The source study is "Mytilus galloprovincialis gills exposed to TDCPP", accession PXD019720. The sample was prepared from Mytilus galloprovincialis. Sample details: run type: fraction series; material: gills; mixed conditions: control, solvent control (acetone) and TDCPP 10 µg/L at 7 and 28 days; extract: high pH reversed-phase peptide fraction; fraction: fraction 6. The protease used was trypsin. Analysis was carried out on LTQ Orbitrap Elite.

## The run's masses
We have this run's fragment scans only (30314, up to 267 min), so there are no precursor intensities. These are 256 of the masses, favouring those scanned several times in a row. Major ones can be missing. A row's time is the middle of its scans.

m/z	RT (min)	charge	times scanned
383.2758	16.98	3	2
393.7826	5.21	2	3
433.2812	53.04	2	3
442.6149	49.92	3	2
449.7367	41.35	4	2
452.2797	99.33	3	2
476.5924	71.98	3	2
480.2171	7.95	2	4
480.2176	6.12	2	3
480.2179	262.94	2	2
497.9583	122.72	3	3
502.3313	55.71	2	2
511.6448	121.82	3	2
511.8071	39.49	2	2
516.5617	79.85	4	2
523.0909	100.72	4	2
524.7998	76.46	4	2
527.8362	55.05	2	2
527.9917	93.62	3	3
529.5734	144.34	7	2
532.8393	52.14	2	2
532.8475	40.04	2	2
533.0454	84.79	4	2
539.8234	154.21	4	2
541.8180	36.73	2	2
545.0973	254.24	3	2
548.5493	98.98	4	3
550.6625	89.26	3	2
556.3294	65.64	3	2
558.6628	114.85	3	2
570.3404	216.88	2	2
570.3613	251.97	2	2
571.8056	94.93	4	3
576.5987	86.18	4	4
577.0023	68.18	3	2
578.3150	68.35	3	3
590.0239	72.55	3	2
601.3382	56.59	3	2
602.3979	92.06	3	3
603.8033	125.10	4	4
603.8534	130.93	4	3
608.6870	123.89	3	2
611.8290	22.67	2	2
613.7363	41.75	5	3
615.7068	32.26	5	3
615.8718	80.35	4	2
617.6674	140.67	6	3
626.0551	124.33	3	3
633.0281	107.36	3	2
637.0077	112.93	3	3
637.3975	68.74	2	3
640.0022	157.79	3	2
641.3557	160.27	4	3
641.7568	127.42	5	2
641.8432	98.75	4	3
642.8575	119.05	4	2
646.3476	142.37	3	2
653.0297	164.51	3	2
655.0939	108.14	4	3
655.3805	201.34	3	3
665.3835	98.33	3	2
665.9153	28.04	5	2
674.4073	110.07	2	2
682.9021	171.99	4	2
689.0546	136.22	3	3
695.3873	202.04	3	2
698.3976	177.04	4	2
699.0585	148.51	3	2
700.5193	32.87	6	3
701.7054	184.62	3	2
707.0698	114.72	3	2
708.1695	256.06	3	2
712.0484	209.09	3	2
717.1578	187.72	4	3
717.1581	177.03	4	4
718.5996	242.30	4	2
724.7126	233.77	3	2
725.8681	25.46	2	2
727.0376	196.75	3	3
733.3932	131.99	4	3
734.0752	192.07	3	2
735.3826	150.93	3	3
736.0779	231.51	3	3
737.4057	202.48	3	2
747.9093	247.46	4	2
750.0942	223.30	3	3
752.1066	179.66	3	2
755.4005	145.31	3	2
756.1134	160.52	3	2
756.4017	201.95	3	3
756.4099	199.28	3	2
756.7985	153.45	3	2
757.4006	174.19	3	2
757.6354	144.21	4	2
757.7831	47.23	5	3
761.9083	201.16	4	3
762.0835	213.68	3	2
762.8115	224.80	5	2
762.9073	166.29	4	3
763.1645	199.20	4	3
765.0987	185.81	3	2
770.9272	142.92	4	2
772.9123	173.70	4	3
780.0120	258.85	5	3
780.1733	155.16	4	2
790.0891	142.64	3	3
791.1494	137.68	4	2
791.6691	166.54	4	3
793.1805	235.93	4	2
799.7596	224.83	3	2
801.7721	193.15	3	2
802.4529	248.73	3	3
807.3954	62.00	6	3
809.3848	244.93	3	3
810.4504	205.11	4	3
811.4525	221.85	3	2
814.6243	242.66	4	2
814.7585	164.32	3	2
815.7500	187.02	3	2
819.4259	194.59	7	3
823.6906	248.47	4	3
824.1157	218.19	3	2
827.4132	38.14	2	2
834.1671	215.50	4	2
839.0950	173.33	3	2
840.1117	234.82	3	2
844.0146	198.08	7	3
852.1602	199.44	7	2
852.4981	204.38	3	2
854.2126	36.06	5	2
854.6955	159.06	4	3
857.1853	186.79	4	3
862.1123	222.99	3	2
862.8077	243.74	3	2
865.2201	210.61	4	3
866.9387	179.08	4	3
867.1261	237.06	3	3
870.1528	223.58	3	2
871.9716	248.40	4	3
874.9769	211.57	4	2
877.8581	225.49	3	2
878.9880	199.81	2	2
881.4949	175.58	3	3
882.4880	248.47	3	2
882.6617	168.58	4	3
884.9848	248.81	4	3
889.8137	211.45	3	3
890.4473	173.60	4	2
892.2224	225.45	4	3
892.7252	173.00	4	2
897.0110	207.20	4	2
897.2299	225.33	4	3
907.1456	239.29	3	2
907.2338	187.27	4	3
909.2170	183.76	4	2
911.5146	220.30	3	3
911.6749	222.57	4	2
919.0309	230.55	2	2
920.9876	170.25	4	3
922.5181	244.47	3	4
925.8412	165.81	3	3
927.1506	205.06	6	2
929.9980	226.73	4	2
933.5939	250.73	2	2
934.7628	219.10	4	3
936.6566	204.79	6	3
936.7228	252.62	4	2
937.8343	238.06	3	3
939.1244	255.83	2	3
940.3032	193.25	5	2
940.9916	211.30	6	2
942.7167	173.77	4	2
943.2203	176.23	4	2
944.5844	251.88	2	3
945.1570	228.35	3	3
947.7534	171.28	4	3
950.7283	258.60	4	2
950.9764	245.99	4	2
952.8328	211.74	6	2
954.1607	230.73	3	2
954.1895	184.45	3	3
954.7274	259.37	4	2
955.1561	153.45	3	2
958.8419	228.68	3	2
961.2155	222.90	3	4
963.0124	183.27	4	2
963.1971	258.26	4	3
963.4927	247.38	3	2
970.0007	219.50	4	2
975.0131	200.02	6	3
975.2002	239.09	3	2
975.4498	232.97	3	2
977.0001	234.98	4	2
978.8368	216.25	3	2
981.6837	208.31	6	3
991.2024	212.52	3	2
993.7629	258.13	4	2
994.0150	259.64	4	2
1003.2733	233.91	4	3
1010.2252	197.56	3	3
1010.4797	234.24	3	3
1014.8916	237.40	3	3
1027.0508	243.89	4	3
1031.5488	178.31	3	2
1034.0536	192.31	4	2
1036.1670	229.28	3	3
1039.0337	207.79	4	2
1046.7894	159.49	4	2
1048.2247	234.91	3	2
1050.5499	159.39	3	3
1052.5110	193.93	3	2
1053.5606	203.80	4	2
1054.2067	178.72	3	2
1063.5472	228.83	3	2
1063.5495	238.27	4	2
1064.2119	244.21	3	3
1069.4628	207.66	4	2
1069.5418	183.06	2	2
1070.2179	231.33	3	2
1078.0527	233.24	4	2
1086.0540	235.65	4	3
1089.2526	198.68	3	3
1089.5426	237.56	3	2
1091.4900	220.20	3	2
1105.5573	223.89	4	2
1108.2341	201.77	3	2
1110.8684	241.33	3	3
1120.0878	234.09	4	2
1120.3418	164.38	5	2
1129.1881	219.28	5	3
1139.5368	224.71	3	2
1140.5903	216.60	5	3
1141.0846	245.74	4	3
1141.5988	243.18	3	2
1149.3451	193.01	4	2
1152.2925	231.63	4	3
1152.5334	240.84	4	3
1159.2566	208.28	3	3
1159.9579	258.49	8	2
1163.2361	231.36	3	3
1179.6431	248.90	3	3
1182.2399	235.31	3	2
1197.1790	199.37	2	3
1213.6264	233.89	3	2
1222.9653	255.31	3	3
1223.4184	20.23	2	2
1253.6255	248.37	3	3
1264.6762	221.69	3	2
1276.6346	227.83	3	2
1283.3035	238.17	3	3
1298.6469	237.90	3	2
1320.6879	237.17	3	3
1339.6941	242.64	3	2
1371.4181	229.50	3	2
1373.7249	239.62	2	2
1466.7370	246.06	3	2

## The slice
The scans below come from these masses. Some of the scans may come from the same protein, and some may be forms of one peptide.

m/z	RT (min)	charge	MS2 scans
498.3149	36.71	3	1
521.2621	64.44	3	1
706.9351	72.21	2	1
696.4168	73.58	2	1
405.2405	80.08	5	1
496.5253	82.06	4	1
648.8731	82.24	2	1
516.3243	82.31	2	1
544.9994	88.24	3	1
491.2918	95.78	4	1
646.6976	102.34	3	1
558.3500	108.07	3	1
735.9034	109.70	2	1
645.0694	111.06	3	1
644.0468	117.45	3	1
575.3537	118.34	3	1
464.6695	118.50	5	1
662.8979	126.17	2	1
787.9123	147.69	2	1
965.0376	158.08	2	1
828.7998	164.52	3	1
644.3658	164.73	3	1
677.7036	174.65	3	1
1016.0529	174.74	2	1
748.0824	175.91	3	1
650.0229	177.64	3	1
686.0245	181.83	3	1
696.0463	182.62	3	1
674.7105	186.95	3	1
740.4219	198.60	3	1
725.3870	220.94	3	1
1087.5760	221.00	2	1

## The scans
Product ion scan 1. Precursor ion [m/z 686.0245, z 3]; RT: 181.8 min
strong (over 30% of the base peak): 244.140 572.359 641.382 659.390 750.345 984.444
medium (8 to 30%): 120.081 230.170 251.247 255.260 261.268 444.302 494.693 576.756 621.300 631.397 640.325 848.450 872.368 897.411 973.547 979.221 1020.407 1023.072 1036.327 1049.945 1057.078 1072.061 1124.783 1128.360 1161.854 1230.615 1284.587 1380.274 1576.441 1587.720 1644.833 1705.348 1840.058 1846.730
Candidate: (+229.16)-TLQSISNVSFEDLMSR
Conf.: 99%
Source protein: EF-hand domain-containing protein (MGAL_10B048345, A0A8B6EG16)
Assigned peaks: 659.390 (b4), 984.444 (y8), 641.382 (b4-H2O), 572.359 (b3), 750.345 (y6), 244.140 (y2-H2O), 973.547 (b7), 897.411 (y7), 1284.587 (y11), 230.170 (tag ion), 631.397 (a4), 444.302 (b2), 120.081 (imm F), 621.300 (y5)

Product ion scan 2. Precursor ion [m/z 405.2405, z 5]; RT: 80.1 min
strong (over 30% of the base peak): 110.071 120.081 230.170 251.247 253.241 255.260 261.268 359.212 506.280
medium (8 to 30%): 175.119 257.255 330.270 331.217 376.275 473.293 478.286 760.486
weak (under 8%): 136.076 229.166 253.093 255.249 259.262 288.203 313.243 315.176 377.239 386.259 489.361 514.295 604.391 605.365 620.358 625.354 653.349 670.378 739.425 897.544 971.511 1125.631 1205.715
Candidate: (+229.16)-EFFK(+229.16)DHDK(+229.16)LR
Conf.: 99%
Source protein: EF-hand domain-containing protein (MGAL_10B048345, A0A8B6EG16)
Assigned peaks: 120.081 (imm F), 230.170 (tag ion), 506.280 (b2), 359.212 (b1), 110.071 (imm H), 478.286 (a2), 175.119 (y1), 473.293 (internal-K(+229.16)D), 331.217 (a1), 760.486 (y4), 1125.631 (b5), 897.544 (y5), 620.358 (internal-FK(+229.16)D), 253.093 (internal-DH), 625.354 (a3), 653.349 (b3), 288.203 (y2)

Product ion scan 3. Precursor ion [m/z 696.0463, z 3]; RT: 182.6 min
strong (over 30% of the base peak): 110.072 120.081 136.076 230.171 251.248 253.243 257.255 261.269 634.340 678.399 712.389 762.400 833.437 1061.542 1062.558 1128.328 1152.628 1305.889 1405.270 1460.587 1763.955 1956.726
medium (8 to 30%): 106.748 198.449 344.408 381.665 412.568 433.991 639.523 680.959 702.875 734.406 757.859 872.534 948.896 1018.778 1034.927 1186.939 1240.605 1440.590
Candidate: (+229.16)-QFEQALDAYLNSTK(+229.16)
Conf.: 70%
Source protein: Dynein regulatory complex subunit 2 (MGAL_10B079140, A0A8B6DBU9), if the peptide is right
Assigned peaks: 136.076 (imm Y), 762.400 (b4), 1061.542 (b7), 230.171 (tag ion), 634.340 (b3), 678.399 (y4), 833.437 (b5), 120.081 (imm F), 734.406 (a4)

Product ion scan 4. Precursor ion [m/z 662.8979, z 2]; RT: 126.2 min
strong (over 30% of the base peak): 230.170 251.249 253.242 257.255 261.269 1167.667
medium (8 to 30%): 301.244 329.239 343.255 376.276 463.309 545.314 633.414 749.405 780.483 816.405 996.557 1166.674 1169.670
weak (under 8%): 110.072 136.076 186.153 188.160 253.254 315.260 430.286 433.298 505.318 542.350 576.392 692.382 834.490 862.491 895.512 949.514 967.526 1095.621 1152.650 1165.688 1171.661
Candidate: (+229.16)-VTDFGLSK(+229.16)
Conf.: 99%
Source protein: Serine/threonine-protein kinase Chk2 (MGAL_10B060534, A0A8B6BTP5)
Assigned peaks: 230.170 (tag ion), 545.314 (b3), 996.557 (y7), 780.483 (y5), 301.244 (a1), 376.276 (y1), 749.405 (b5), 633.414 (y4), 329.239 (b1), 463.309 (y2), 895.512 (y6), 862.491 (b6), 834.490 (a6), 692.382 (b4), 576.392 (y3), 430.286 (b2), 949.514 (b7)

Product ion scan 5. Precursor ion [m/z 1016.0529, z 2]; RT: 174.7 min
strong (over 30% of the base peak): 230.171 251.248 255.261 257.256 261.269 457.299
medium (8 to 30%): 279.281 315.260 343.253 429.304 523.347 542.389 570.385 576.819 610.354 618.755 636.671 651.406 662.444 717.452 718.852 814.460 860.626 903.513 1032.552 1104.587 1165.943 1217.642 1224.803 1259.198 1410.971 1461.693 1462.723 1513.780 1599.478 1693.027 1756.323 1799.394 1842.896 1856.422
Candidate: (+229.16)-LNIFGEEANYQFK(+229.16)
Conf.: 99%
Source protein: 3-hydroxyanthranilate 3,4-dioxygenase (MGAL_10B064668, A0A8B6H4A0)
Assigned peaks: 230.171 (tag ion), 457.299 (b2), 343.253 (b1), 1032.552 (b7), 570.385 (b3), 1217.642 (b9), 542.389 (a3), 315.260 (a1), 523.347 (y2), 429.304 (a2), 717.452 (b4), 814.460 (y4), 903.513 (b6), 651.406 (y3)

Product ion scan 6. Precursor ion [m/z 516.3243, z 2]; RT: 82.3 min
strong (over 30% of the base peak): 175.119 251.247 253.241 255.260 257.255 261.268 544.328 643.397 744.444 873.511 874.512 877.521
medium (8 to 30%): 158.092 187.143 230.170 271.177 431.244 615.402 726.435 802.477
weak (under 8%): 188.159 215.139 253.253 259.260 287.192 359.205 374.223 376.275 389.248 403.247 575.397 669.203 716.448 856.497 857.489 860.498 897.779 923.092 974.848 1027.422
Candidate: (+229.16)-GSGLVTLR
Conf.: 99%
Source protein: Radial spoke head protein 9 homolog (MGAL_10B012726, A0A8B6GLW0)
Assigned peaks: 544.328 (b4), 643.397 (b5), 175.119 (y1), 744.444 (b6), 431.244 (b3), 230.170 (tag ion), 271.177 (y2-NH3), 726.435 (b6-H2O), 615.402 (a5), 158.092 (y1-NH3), 389.248 (y3), 374.223 (b2), 716.448 (a6), 287.192 (b1), 403.247 (a3)

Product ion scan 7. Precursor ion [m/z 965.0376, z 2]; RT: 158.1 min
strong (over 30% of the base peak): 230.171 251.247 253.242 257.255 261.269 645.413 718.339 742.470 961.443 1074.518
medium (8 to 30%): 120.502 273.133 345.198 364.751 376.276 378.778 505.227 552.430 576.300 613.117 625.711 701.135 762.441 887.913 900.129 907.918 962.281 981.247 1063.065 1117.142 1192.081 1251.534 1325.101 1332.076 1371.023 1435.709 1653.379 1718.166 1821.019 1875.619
Candidate: (+229.16)-DC(+57.02)VNWGLLPPATK(+229.16)
Conf.: 99%
Source protein: Radial spoke head protein 9 homolog (MGAL_10B012726, A0A8B6GLW0)
Assigned peaks: 742.470 (y5), 961.443 (b6), 718.339 (b4), 230.171 (tag ion), 645.413 (y4), 1074.518 (b7), 376.276 (y1), 345.198 (b1), 505.227 (b2), 1435.709 (b11-NH3), 576.300 (a3)

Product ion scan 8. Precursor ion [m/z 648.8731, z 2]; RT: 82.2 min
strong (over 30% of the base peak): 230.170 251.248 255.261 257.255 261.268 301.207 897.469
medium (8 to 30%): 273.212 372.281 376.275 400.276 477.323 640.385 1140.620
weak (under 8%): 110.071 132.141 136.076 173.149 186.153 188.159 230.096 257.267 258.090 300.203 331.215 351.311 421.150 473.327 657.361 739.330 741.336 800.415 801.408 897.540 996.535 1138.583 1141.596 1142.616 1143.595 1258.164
Candidate: (+229.16)-AVPC(+57.02)YTK(+229.16)
Conf.: 99%
Source protein: Sperm-associated antigen 1 (MGAL_10B075671, A0A8B6DFC3)
Assigned peaks: 897.469 (y5), 301.207 (b1), 230.170 (tag ion), 400.276 (b2), 372.281 (a2), 273.212 (a1), 376.275 (y1), 640.385 (y3), 477.323 (y2), 800.415 (y4), 996.535 (y6), 421.150 (internal-PC(+57.02)Y), 136.076 (imm Y), 657.361 (b4)

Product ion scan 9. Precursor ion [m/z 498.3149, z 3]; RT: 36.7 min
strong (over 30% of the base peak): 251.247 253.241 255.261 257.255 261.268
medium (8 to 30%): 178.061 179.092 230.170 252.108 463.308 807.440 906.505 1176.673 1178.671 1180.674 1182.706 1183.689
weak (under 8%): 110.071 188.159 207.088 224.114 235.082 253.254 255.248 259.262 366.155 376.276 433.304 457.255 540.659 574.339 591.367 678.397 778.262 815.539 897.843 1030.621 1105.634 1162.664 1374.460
Candidate: (+229.16)-K(+229.16)VESQSK(+229.16)
Conf.: 90%
Source protein: MICOS complex subunit MIC60 (MGAL_10B032260, A0A8B6F587)
Assigned peaks: 230.170 (tag ion), 906.505 (y6), 463.308 (y2), 807.440 (y5), 678.397 (y4), 591.367 (y3), 376.276 (y1), 1030.621 (b5), 815.539 (b3), 574.339 (y3-NH3)

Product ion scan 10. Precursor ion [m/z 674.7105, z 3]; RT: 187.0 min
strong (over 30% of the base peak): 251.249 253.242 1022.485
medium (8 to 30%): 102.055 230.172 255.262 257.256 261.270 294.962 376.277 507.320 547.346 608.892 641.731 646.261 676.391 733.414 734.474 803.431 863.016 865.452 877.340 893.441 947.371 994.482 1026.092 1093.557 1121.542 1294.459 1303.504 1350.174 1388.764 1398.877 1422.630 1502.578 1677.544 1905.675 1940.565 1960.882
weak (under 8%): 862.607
Candidate: (+229.16)-FGLEGC(+57.02)EVLIPAMK(+229.16)
Conf.: 99%
Source protein: 2-oxoglutarate dehydrogenase, mitochondrial (MGAL_10B090584, A0A8B6D0A9)
Assigned peaks: 1022.485 (b7), 1121.542 (b8), 676.391 (b4), 893.441 (b6), 230.172 (tag ion), 376.277 (y1), 547.346 (b3), 733.414 (b5), 507.320 (y2), 865.452 (a6), 1093.557 (a8), 102.055 (imm E)

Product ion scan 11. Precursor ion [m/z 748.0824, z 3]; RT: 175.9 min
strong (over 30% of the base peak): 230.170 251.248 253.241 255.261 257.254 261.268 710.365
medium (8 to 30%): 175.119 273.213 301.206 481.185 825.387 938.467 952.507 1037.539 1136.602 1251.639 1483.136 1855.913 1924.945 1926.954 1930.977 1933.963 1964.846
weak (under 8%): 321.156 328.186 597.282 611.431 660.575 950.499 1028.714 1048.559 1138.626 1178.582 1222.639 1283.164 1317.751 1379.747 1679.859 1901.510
Candidate: (+229.16)-AEFGK(+229.16)DVVIDLVC(+57.02)YR
Conf.: 99%
Source protein: 2-oxoglutarate dehydrogenase, mitochondrial (MGAL_10B090584, A0A8B6D0A9)
Assigned peaks: 710.365 (y5), 230.170 (tag ion), 1136.602 (y9), 1251.639 (y10), 938.467 (y7), 175.119 (y1), 301.206 (b1), 1037.539 (y8), 481.185 (y3-NH3), 825.387 (y6), 273.213 (a1), 328.186 (internal-VID), 321.156 (y2-NH3), 597.282 (y4)

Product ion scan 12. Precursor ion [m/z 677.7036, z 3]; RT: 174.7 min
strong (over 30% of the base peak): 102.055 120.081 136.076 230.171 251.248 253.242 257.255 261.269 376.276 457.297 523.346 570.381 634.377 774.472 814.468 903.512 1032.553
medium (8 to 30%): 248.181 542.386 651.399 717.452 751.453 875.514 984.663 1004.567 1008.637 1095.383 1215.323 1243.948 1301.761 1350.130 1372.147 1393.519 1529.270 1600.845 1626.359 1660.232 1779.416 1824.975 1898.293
The same neutral mass as scan 5, in a different charge state and at about the same time. Shared peaks include scan 5's b2, b3, b4, b6, b7, y2, y3 and y4.
Candidate: (+229.16)-LNIFGEEANYQFK(+229.16)
Conf.: 99%
Source protein: 3-hydroxyanthranilate 3,4-dioxygenase (MGAL_10B064668, A0A8B6H4A0)
Assigned peaks: 570.381 (b3), 523.346 (y2), 903.512 (b6), 774.472 (b5), 457.297 (b2), 136.076 (imm Y), 376.276 (y1), 1032.553 (b7), 120.081 (imm F), 230.171 (tag ion), 814.468 (y4), 102.055 (imm E), 634.377 (y3-NH3), 651.399 (y3), 875.514 (a6), 1004.567 (a7), 542.386 (a3), 717.452 (b4)

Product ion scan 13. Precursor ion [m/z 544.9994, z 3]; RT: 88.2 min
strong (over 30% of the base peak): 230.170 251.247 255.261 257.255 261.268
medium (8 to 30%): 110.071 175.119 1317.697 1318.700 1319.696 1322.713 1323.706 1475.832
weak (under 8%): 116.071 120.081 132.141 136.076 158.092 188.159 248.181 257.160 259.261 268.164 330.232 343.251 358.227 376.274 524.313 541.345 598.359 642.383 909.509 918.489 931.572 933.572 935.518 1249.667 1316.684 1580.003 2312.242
Candidate: (+229.16)-QK(+229.16)FETPGIVR
Conf.: 90%
Source protein: 2-oxoglutarate dehydrogenase, mitochondrial (MGAL_10B090584, A0A8B6D0A9)
Assigned peaks: 230.170 (tag ion), 175.119 (y1), 541.345 (y5), 642.383 (y6), 158.092 (y1-NH3), 918.489 (y8), 358.227 (b1), 120.081 (imm F), 524.313 (y5-NH3), 330.232 (a1), 257.160 (y2-NH3)

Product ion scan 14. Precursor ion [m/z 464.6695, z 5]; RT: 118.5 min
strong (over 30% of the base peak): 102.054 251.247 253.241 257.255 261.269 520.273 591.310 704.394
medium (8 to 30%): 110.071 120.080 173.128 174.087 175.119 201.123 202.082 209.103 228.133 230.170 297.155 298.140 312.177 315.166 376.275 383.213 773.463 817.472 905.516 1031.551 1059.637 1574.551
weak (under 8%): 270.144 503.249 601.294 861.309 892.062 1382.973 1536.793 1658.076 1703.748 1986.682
Candidate: (+229.16)-K(+229.16)LTEEELNSLIAHAHR
Conf.: 99%
Source protein: MICOS complex subunit MIC60 (MGAL_10B032260, A0A8B6F587)
Assigned peaks: 591.310 (y5), 704.394 (y6), 520.273 (y4), 102.054 (imm E), 175.119 (y1), 230.170 (tag ion), 110.071 (imm H), 383.213 (y3), 817.472 (y7), 202.082 (internal-NS), 315.166 (internal-LNS), 1059.637 (b5), 173.128 (internal-SL-CO), 297.155 (internal-LNS-H2O), 312.177 (y2), 209.103 (internal-AH), 201.123 (internal-SL), 228.133 (internal-LN), 174.087 (internal-NS-CO), 503.249 (y4-NH3)

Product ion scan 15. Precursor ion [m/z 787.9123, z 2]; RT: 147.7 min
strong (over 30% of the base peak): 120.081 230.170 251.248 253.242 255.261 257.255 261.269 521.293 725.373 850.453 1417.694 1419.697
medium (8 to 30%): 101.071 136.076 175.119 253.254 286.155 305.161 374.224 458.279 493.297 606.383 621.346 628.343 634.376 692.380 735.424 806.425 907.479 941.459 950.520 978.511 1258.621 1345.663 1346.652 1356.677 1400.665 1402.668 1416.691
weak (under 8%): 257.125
Candidate: (+229.16)-SGFITDQQFFR
Conf.: 99%
Source protein: EF-hand domain-containing protein (MGAL_10B048345, A0A8B6EG16)
Assigned peaks: 725.373 (y5), 230.170 (tag ion), 850.453 (b6), 521.293 (b3), 120.081 (imm F), 175.119 (y1), 634.376 (b4), 1258.621 (y10), 978.511 (b7), 493.297 (a3), 305.161 (y2-NH3), 606.383 (a4), 735.424 (b5), 950.520 (a7), 101.071 (imm Q), 374.224 (b2)

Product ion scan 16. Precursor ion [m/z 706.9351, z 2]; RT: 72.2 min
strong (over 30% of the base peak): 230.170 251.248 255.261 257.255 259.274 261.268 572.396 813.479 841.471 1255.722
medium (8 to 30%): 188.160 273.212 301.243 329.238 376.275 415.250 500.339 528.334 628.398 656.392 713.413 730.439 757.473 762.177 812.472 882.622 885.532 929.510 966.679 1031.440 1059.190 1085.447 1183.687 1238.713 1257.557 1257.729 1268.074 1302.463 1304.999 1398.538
Candidate: (+229.16)-ANLQGQPVK(+229.16)
Conf.: 99%
Source protein: MACPF domain-containing protein (MGAL_10B089165, A0A8B6GXS6)
Assigned peaks: 572.396 (y3), 230.170 (tag ion), 841.471 (b6), 813.479 (a6), 376.275 (y1), 415.250 (b2), 757.473 (y5), 500.339 (a3), 656.392 (b4), 528.334 (b3), 885.532 (y6), 273.212 (a1), 628.398 (a4), 713.413 (b5)

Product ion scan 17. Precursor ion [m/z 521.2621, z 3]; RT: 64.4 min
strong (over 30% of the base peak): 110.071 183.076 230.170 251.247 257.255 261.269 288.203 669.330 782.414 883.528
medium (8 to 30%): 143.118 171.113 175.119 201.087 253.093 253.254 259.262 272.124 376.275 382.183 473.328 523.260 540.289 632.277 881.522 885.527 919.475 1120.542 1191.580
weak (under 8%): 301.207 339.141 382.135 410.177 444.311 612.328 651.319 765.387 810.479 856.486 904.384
Candidate: (+42.01)-SAAVASNHLEHDIR
Conf.: 99%
Source protein: EF-hand domain-containing protein (MGAL_10B048345, A0A8B6EG16)
Assigned peaks: 288.203 (y2), 183.076 (b2-H2O), 782.414 (y6), 669.330 (y5), 110.071 (imm H), 143.118 (internal-AV-CO), 272.124 (b3), 919.475 (y7), 201.087 (b2), 175.119 (y1), 540.289 (y4), 1191.580 (y10), 1120.542 (y9), 171.113 (internal-AV), 523.260 (y4-NH3), 253.093 (internal-HD), 339.141 (internal-SNH), 382.135 (internal-EHD), 410.177 (internal-ASNH), 651.319 (y5-H2O), 765.387 (y6-NH3)

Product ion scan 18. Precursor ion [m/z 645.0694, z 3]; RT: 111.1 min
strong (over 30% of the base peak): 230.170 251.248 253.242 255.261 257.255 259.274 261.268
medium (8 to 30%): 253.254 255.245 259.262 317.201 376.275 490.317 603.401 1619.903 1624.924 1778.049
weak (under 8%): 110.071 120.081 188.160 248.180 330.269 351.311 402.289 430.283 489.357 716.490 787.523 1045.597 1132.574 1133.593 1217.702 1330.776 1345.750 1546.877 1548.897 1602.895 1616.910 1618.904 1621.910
Candidate: (+229.16)-SITK(+229.16)EEALLNK(+229.16)
Conf.: 90%
Source protein: Adenylate kinase (MGAL_10B025828, A0A8B6CT20)
Assigned peaks: 230.170 (tag ion), 490.317 (y2), 376.275 (y1), 603.401 (y3), 317.201 (b1), 716.490 (y4), 787.523 (y5), 1045.597 (y7), 1330.776 (b8), 1217.702 (b7), 430.283 (b2), 402.289 (a2)

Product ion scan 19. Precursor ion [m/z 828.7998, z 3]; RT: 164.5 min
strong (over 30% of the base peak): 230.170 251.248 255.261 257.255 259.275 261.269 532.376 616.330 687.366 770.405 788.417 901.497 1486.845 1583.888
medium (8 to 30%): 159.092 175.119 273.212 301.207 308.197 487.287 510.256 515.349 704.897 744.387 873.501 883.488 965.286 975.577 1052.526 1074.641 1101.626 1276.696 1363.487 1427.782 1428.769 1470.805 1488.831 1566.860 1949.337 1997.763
Candidate: (+229.16)-AWEATLPPLSDVSQLDK(+229.16)R
Conf.: 99%
Source protein: Cilia- and flagella-associated protein 91 (MGAL_10B051576, A0A8B6EW69)
Assigned peaks: 788.417 (b5), 1486.845 (y11), 901.497 (b6), 616.330 (b3), 687.366 (b4), 230.170 (tag ion), 1583.888 (y12), 532.376 (y2), 770.405 (b5-H2O), 301.207 (b1), 883.488 (b6-H2O), 273.212 (a1), 1074.641 (y7), 1276.696 (y9), 873.501 (a6), 487.287 (b2), 975.577 (y6), 175.119 (y1), 515.349 (y2-NH3), 159.092 (imm W), 510.256 (internal-PPLSD), 308.197 (internal-LPP), 1566.860 (y12-NH3)

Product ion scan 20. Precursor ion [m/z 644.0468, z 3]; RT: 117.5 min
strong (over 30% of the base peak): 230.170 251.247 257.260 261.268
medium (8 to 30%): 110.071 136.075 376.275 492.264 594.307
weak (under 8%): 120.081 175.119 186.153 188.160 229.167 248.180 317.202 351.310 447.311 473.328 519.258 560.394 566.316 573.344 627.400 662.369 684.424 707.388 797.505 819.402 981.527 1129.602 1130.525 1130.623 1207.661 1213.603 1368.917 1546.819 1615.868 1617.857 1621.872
Candidate: (+229.16)-SQK(+229.16)FEEYLAK(+229.16)
Conf.: 90%
Source protein: 2-oxoglutarate dehydrogenase, mitochondrial (MGAL_10B090584, A0A8B6D0A9)
Assigned peaks: 230.170 (tag ion), 136.075 (imm Y), 376.275 (y1), 120.081 (imm F), 447.311 (y2), 1207.661 (b6), 560.394 (y3), 317.202 (b1), 981.527 (y6)

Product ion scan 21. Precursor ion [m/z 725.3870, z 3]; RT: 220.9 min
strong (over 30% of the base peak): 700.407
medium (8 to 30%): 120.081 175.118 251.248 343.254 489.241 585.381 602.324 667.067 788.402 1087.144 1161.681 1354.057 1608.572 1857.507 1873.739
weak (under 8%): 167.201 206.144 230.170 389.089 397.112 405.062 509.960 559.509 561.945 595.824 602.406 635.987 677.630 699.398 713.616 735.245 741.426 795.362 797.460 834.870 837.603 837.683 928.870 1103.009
Candidate: (+229.16)-LLEDPFSLNQWLAENR
Conf.: 99%
Source protein: 3-hydroxyanthranilate 3,4-dioxygenase (MGAL_10B064668, A0A8B6H4A0)
Assigned peaks: 700.407 (b4), 602.324 (y5), 489.241 (y4), 120.081 (imm F), 343.254 (b1), 585.381 (b3), 788.402 (y6), 175.118 (y1), 797.460 (b5), 230.170 (tag ion)

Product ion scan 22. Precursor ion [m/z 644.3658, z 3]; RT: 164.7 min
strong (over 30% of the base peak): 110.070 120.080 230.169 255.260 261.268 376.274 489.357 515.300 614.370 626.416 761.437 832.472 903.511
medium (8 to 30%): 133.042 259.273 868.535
Candidate: (+229.16)-AVDVFAAC(+57.02)IEHLK(+229.16)
Conf.: 99%
Source protein: Uncharacterized protein (AM593_03476, A0A3L5TSL8)
Assigned peaks: 614.370 (b4), 110.070 (imm H), 761.437 (b5), 515.300 (b3), 120.080 (imm F), 832.472 (b6), 903.511 (b7), 376.274 (y1), 626.416 (y3), 489.357 (y2), 230.169 (tag ion), 868.535 (y5), 133.042 (imm C(cam))

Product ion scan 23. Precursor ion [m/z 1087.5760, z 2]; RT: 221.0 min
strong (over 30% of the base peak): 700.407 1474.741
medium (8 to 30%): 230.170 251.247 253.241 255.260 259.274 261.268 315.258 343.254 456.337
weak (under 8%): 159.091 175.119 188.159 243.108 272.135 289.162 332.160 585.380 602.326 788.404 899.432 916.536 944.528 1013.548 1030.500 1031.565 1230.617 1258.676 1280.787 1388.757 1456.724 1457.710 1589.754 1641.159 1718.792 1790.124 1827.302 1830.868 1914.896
The same neutral mass as scan 21, at another charge and at about the same time. The peaks in common include scan 21's b1, b3, b4, y1, y5 and y6.
Candidate: (+229.16)-LLEDPFSLNQWLAENR
Conf.: 99%
Source protein: 3-hydroxyanthranilate 3,4-dioxygenase (MGAL_10B064668, A0A8B6H4A0)
Assigned peaks: 1474.741 (y12), 700.407 (b4), 230.170 (tag ion), 343.254 (b1), 456.337 (b2), 315.258 (a1), 585.380 (b3), 1230.617 (y10), 1031.565 (b7), 1457.710 (y12-NH3), 788.404 (y6), 175.119 (y1), 289.162 (y2), 1589.754 (y13), 332.160 (internal-PFS), 1258.676 (b9), 243.108 (internal-NQ), 916.536 (a6), 159.091 (imm W), 944.528 (b6), 1030.500 (y8), 1456.724 (y12-H2O), 272.135 (y2-NH3), 899.432 (y7-NH3), 602.326 (y5), 1013.548 (b7-H2O)

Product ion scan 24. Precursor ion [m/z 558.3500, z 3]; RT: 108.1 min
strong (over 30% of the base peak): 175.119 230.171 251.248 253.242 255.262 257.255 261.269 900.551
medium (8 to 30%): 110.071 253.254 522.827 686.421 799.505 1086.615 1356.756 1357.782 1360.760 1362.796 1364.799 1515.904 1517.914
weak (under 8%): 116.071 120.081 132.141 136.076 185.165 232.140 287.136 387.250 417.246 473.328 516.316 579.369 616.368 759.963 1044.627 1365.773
Candidate: (+229.16)-K(+229.16)ADTIGLVIER
Conf.: 99%
Source protein: 3-hydroxyanthranilate 3,4-dioxygenase (MGAL_10B064668, A0A8B6H4A0)
Assigned peaks: 175.119 (y1), 900.551 (y8), 230.171 (tag ion), 686.421 (y6), 1086.615 (y10), 522.827 (b6^2), 799.505 (y7), 287.136 (y2-NH3), 387.250 (b3^2), 579.369 (b7^2), 417.246 (y3), 516.316 (y4)

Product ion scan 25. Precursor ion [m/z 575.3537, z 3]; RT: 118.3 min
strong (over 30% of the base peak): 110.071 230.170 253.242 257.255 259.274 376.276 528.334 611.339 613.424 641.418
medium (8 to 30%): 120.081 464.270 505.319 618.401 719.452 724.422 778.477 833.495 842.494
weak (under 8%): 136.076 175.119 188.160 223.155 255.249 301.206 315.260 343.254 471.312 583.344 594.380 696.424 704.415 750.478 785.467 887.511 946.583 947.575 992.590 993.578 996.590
Candidate: (+229.16)-IQGLHLNTLEK(+229.16)
Conf.: 99%
Source protein: WSC domain-containing protein (MGAL_10B067460, A0A8B6EF31)
Assigned peaks: 641.418 (b4), 110.071 (imm H), 528.334 (b3), 230.170 (tag ion), 613.424 (a4), 376.276 (y1), 505.319 (y2), 833.495 (y5), 618.401 (y3), 719.452 (y4), 778.477 (b5), 343.254 (b1), 750.478 (a5), 471.312 (b2), 946.583 (y6), 315.260 (a1)

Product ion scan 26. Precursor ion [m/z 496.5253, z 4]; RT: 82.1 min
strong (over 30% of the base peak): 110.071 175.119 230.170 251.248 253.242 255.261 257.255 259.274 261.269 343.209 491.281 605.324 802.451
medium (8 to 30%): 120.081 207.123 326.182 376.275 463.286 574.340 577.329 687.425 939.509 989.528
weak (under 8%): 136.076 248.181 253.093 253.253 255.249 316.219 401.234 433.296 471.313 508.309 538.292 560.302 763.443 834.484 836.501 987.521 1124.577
Candidate: (+229.16)-NFNPHDLTK(+229.16)DPAR
Conf.: 90%
Source protein: EF-hand domain-containing protein (MGAL_10B048345, A0A8B6EG16)
Assigned peaks: 343.209 (y3), 605.324 (b3), 491.281 (b2), 230.170 (tag ion), 110.071 (imm H), 175.119 (y1), 120.081 (imm F), 687.425 (internal-DLTK(+229.16)), 463.286 (a2), 577.329 (a3), 574.340 (internal-TK(+229.16)D), 326.182 (y3-NH3), 316.219 (a1)

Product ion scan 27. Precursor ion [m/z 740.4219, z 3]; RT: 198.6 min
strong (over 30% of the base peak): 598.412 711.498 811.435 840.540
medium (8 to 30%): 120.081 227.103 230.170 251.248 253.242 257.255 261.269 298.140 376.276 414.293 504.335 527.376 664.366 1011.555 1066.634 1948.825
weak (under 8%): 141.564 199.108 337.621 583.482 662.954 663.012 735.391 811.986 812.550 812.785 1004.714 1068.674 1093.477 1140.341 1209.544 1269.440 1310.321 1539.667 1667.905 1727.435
Candidate: (+229.16)-LAIALEPEAASIFC(+57.02)QK(+229.16)
Conf.: 99%
Source protein: Uncharacterized protein (AM593_00865, A0A3L5TT67)
Assigned peaks: 840.540 (b6), 811.435 (y4), 598.412 (b4), 711.498 (b5), 227.103 (internal-EP), 527.376 (b3), 664.366 (y3), 376.276 (y1), 230.170 (tag ion), 504.335 (y2), 1011.555 (y6), 298.140 (internal-PEA), 120.081 (imm F), 414.293 (b2), 1066.634 (b8), 199.108 (internal-EP-CO), 812.550 (a6)

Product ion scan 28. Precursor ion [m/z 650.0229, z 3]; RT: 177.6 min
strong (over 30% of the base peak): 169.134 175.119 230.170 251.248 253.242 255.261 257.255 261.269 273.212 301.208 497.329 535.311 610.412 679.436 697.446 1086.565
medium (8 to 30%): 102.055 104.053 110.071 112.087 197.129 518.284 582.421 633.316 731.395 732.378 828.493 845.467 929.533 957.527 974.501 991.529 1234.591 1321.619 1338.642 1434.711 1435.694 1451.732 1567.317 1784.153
Candidate: (+229.16)-APVLSMEELVDGFRR
Conf.: 99%
Source protein: MACPF domain-containing protein (MGAL_10B089165, A0A8B6GXS6)
Assigned peaks: 697.446 (b5), 497.329 (b3), 301.208 (b1), 610.412 (b4), 175.119 (y1), 230.170 (tag ion), 535.311 (y4), 169.134 (internal-PV-CO), 1086.565 (b8), 273.212 (a1), 679.436 (b5-H2O), 845.467 (y7-NH3), 518.284 (y4-NH3), 104.053 (imm M), 633.316 (y5-NH3), 957.527 (b7), 732.378 (y6-NH3), 197.129 (internal-PV), 1338.642 (y11), 1321.619 (y11-NH3), 102.055 (imm E), 1451.732 (y12), 731.395 (y6-H2O), 1434.711 (y12-NH3), 112.087 (imm R-NH3), 828.493 (b6), 974.501 (y8-NH3), 582.421 (a4), 991.529 (y8), 929.533 (a7), 1234.591 (y10-NH3)

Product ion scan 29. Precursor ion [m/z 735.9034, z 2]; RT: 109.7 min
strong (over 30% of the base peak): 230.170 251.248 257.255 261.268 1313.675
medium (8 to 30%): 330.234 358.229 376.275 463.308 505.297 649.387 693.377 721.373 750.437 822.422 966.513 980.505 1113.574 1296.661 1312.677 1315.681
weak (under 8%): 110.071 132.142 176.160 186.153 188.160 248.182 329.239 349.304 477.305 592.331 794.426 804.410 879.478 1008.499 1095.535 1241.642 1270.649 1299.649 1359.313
Candidate: (+229.16)-QFSETWSK(+229.16)
Conf.: 99%
Source protein: Thioredoxin domain-containing protein (MGAL_10B034543, A0A8B6HDX1)
Assigned peaks: 230.170 (tag ion), 358.229 (b1), 822.422 (b5), 1113.574 (y7), 721.373 (b4), 463.308 (y2), 649.387 (y3), 376.275 (y1), 750.437 (y4), 330.234 (a1), 966.513 (y6), 980.505 (a6), 505.297 (b2), 693.377 (a4), 1095.535 (b7), 592.331 (b3), 1008.499 (b6), 477.305 (a2), 804.410 (b5-H2O), 794.426 (a5), 879.478 (y5)

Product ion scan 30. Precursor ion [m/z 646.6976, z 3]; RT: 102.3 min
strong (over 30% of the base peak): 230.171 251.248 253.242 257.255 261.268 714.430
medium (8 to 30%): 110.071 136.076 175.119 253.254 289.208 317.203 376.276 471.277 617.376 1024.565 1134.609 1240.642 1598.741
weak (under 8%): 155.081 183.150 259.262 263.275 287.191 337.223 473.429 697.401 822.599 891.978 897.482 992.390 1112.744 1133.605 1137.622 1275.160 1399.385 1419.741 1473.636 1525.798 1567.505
Candidate: unknown

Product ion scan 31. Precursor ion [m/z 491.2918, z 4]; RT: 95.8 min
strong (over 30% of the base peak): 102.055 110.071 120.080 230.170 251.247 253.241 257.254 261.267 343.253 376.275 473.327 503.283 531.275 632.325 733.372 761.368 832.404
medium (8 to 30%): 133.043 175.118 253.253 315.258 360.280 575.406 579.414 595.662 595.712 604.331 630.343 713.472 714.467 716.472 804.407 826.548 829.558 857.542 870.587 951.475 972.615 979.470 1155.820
Candidate: (+229.16)-IC(+57.02)EEAFIHK(+229.16)K(+229.16)
Conf.: 99%
Source protein: 2-oxoglutarate dehydrogenase, mitochondrial (MGAL_10B090584, A0A8B6D0A9)
Assigned peaks: 761.368 (b4), 120.080 (imm F), 632.325 (b3), 230.170 (tag ion), 832.404 (b5), 503.283 (b2), 102.055 (imm E), 376.275 (y1), 733.372 (a4), 343.253 (b1), 110.071 (imm H), 979.470 (b6), 604.331 (a3), 870.587 (y3), 804.407 (a5), 951.475 (a6), 315.258 (a1), 133.043 (imm C(cam))

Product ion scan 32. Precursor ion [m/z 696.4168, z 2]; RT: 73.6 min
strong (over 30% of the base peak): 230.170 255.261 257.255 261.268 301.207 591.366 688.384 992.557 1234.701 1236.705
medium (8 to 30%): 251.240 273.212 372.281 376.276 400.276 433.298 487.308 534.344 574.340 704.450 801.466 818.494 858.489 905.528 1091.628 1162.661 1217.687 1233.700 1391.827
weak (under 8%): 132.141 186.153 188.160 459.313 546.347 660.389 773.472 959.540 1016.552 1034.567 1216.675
Candidate: (+229.16)-AVSSNLGTGK(+229.16)
Conf.: 99%
Source protein: Adenylate kinase (MGAL_10B025828, A0A8B6CT20)
Assigned peaks: 230.170 (tag ion), 301.207 (b1), 992.557 (y8), 688.384 (b5), 591.366 (y4), 1391.827 (precursor), 400.276 (b2), 801.466 (b6), 273.212 (a1), 858.489 (b7), 704.450 (y5), 1091.628 (y9), 905.528 (y7), 433.298 (y2), 372.281 (a2), 487.308 (b3), 534.344 (y3), 574.340 (b4), 818.494 (y6), 376.276 (y1), 660.389 (a5), 773.472 (a6), 1016.552 (b9), 959.540 (b8), 546.347 (a4), 459.313 (a3)

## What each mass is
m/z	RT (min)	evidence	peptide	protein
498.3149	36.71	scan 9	(+229.16)-K(+229.16)VESQSK(+229.16)	MICOS complex subunit MIC60 (A0A8B6F587)
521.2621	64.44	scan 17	(+42.01)-SAAVASNHLEHDIR	EF-hand domain-containing protein (A0A8B6EG16)
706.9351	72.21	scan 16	(+229.16)-ANLQGQPVK(+229.16)	MACPF domain-containing protein (A0A8B6GXS6)
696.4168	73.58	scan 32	(+229.16)-AVSSNLGTGK(+229.16)	Adenylate kinase (A0A8B6CT20)
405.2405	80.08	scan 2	(+229.16)-EFFK(+229.16)DHDK(+229.16)LR	EF-hand domain-containing protein (A0A8B6EG16)
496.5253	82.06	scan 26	(+229.16)-NFNPHDLTK(+229.16)DPAR	EF-hand domain-containing protein (A0A8B6EG16)
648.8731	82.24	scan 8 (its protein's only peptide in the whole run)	(+229.16)-AVPC(+57.02)YTK(+229.16)	Sperm-associated antigen 1 (A0A8B6DFC3) (rests on one peptide)
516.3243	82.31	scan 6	(+229.16)-GSGLVTLR	Radial spoke head protein 9 homolog (A0A8B6GLW0)
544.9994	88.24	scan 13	(+229.16)-QK(+229.16)FETPGIVR	2-oxoglutarate dehydrogenase, mitochondrial (A0A8B6D0A9)
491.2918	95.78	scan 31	(+229.16)-IC(+57.02)EEAFIHK(+229.16)K(+229.16)	2-oxoglutarate dehydrogenase, mitochondrial (A0A8B6D0A9)
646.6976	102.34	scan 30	unknown	-
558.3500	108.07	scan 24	(+229.16)-K(+229.16)ADTIGLVIER	3-hydroxyanthranilate 3,4-dioxygenase (A0A8B6H4A0)
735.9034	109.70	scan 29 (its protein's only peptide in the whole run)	(+229.16)-QFSETWSK(+229.16)	Thioredoxin domain-containing protein (A0A8B6HDX1) (rests on one peptide)
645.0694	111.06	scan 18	(+229.16)-SITK(+229.16)EEALLNK(+229.16)	Adenylate kinase (A0A8B6CT20)
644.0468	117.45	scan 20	(+229.16)-SQK(+229.16)FEEYLAK(+229.16)	2-oxoglutarate dehydrogenase, mitochondrial (A0A8B6D0A9)
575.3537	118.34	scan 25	(+229.16)-IQGLHLNTLEK(+229.16)	WSC domain-containing protein (A0A8B6EF31)
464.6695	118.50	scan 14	(+229.16)-K(+229.16)LTEEELNSLIAHAHR	MICOS complex subunit MIC60 (A0A8B6F587)
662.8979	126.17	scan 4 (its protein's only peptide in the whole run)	(+229.16)-VTDFGLSK(+229.16)	Serine/threonine-protein kinase Chk2 (A0A8B6BTP5) (rests on one peptide)
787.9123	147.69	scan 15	(+229.16)-SGFITDQQFFR	EF-hand domain-containing protein (A0A8B6EG16)
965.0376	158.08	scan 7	(+229.16)-DC(+57.02)VNWGLLPPATK(+229.16)	Radial spoke head protein 9 homolog (A0A8B6GLW0)
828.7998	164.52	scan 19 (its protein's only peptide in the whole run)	(+229.16)-AWEATLPPLSDVSQLDK(+229.16)R	Cilia- and flagella-associated protein 91 (A0A8B6EW69) (rests on one peptide)
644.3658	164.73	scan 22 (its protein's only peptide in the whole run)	(+229.16)-AVDVFAAC(+57.02)IEHLK(+229.16)	Uncharacterized protein (A0A3L5TSL8) (rests on one peptide)
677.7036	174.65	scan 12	(+229.16)-LNIFGEEANYQFK(+229.16)	3-hydroxyanthranilate 3,4-dioxygenase (A0A8B6H4A0)
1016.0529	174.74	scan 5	(+229.16)-LNIFGEEANYQFK(+229.16)	3-hydroxyanthranilate 3,4-dioxygenase (A0A8B6H4A0)
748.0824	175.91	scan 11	(+229.16)-AEFGK(+229.16)DVVIDLVC(+57.02)YR	2-oxoglutarate dehydrogenase, mitochondrial (A0A8B6D0A9)
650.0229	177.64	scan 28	(+229.16)-APVLSMEELVDGFRR	MACPF domain-containing protein (A0A8B6GXS6)
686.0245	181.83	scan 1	(+229.16)-TLQSISNVSFEDLMSR	EF-hand domain-containing protein (A0A8B6EG16)
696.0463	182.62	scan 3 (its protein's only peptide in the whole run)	(+229.16)-QFEQALDAYLNSTK(+229.16) (uncertain)	Dynein regulatory complex subunit 2 (A0A8B6DBU9), if the peptide is right (rests on one peptide)
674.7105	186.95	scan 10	(+229.16)-FGLEGC(+57.02)EVLIPAMK(+229.16)	2-oxoglutarate dehydrogenase, mitochondrial (A0A8B6D0A9)
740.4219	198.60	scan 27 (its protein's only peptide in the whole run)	(+229.16)-LAIALEPEAASIFC(+57.02)QK(+229.16)	Uncharacterized protein (A0A3L5TT67) (rests on one peptide)
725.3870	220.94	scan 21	(+229.16)-LLEDPFSLNQWLAENR	3-hydroxyanthranilate 3,4-dioxygenase (A0A8B6H4A0)
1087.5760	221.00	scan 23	(+229.16)-LLEDPFSLNQWLAENR	3-hydroxyanthranilate 3,4-dioxygenase (A0A8B6H4A0)

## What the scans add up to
- Scans 1, 2, 15, 17 and 26: 5 peptides of EF-hand domain-containing protein (MGAL_10B048345, A0A8B6EG16). These scans cover residues 2-15, 37-47, 89-101, 259-268 and 467-482 of its 927 residues.
- Scans 5, 12, 21, 23 and 24: 3 peptides of 3-hydroxyanthranilate 3,4-dioxygenase (MGAL_10B064668, A0A8B6H4A0). These scans cover residues 83-93, 168-183 and 192-204 of its 285 residues.
- Scans 6 and 7: 2 peptides of Radial spoke head protein 9 homolog (MGAL_10B012726, A0A8B6GLW0). These scans cover residues 120-132 and 275-282 of its 318 residues.
- Scans 9 and 14: 2 peptides of MICOS complex subunit MIC60 (MGAL_10B032260, A0A8B6F587). These scans cover residues 319-325 and 361-376 of its 715 residues.
- Scans 10, 11, 13, 20 and 31: 5 peptides of 2-oxoglutarate dehydrogenase, mitochondrial (MGAL_10B090584, A0A8B6D0A9). These scans cover residues 211-220, 236-245, 253-266, 470-484 and 540-549 of its 995 residues.
- Scans 16 and 28: 2 peptides of MACPF domain-containing protein (MGAL_10B089165, A0A8B6GXS6). These scans cover residues 26-40 and 698-706 of its 1115 residues.
- Scans 18 and 32: 2 peptides of Adenylate kinase (MGAL_10B025828, A0A8B6CT20). These scans cover residues 281-290 and 293-303 of its 712 residues.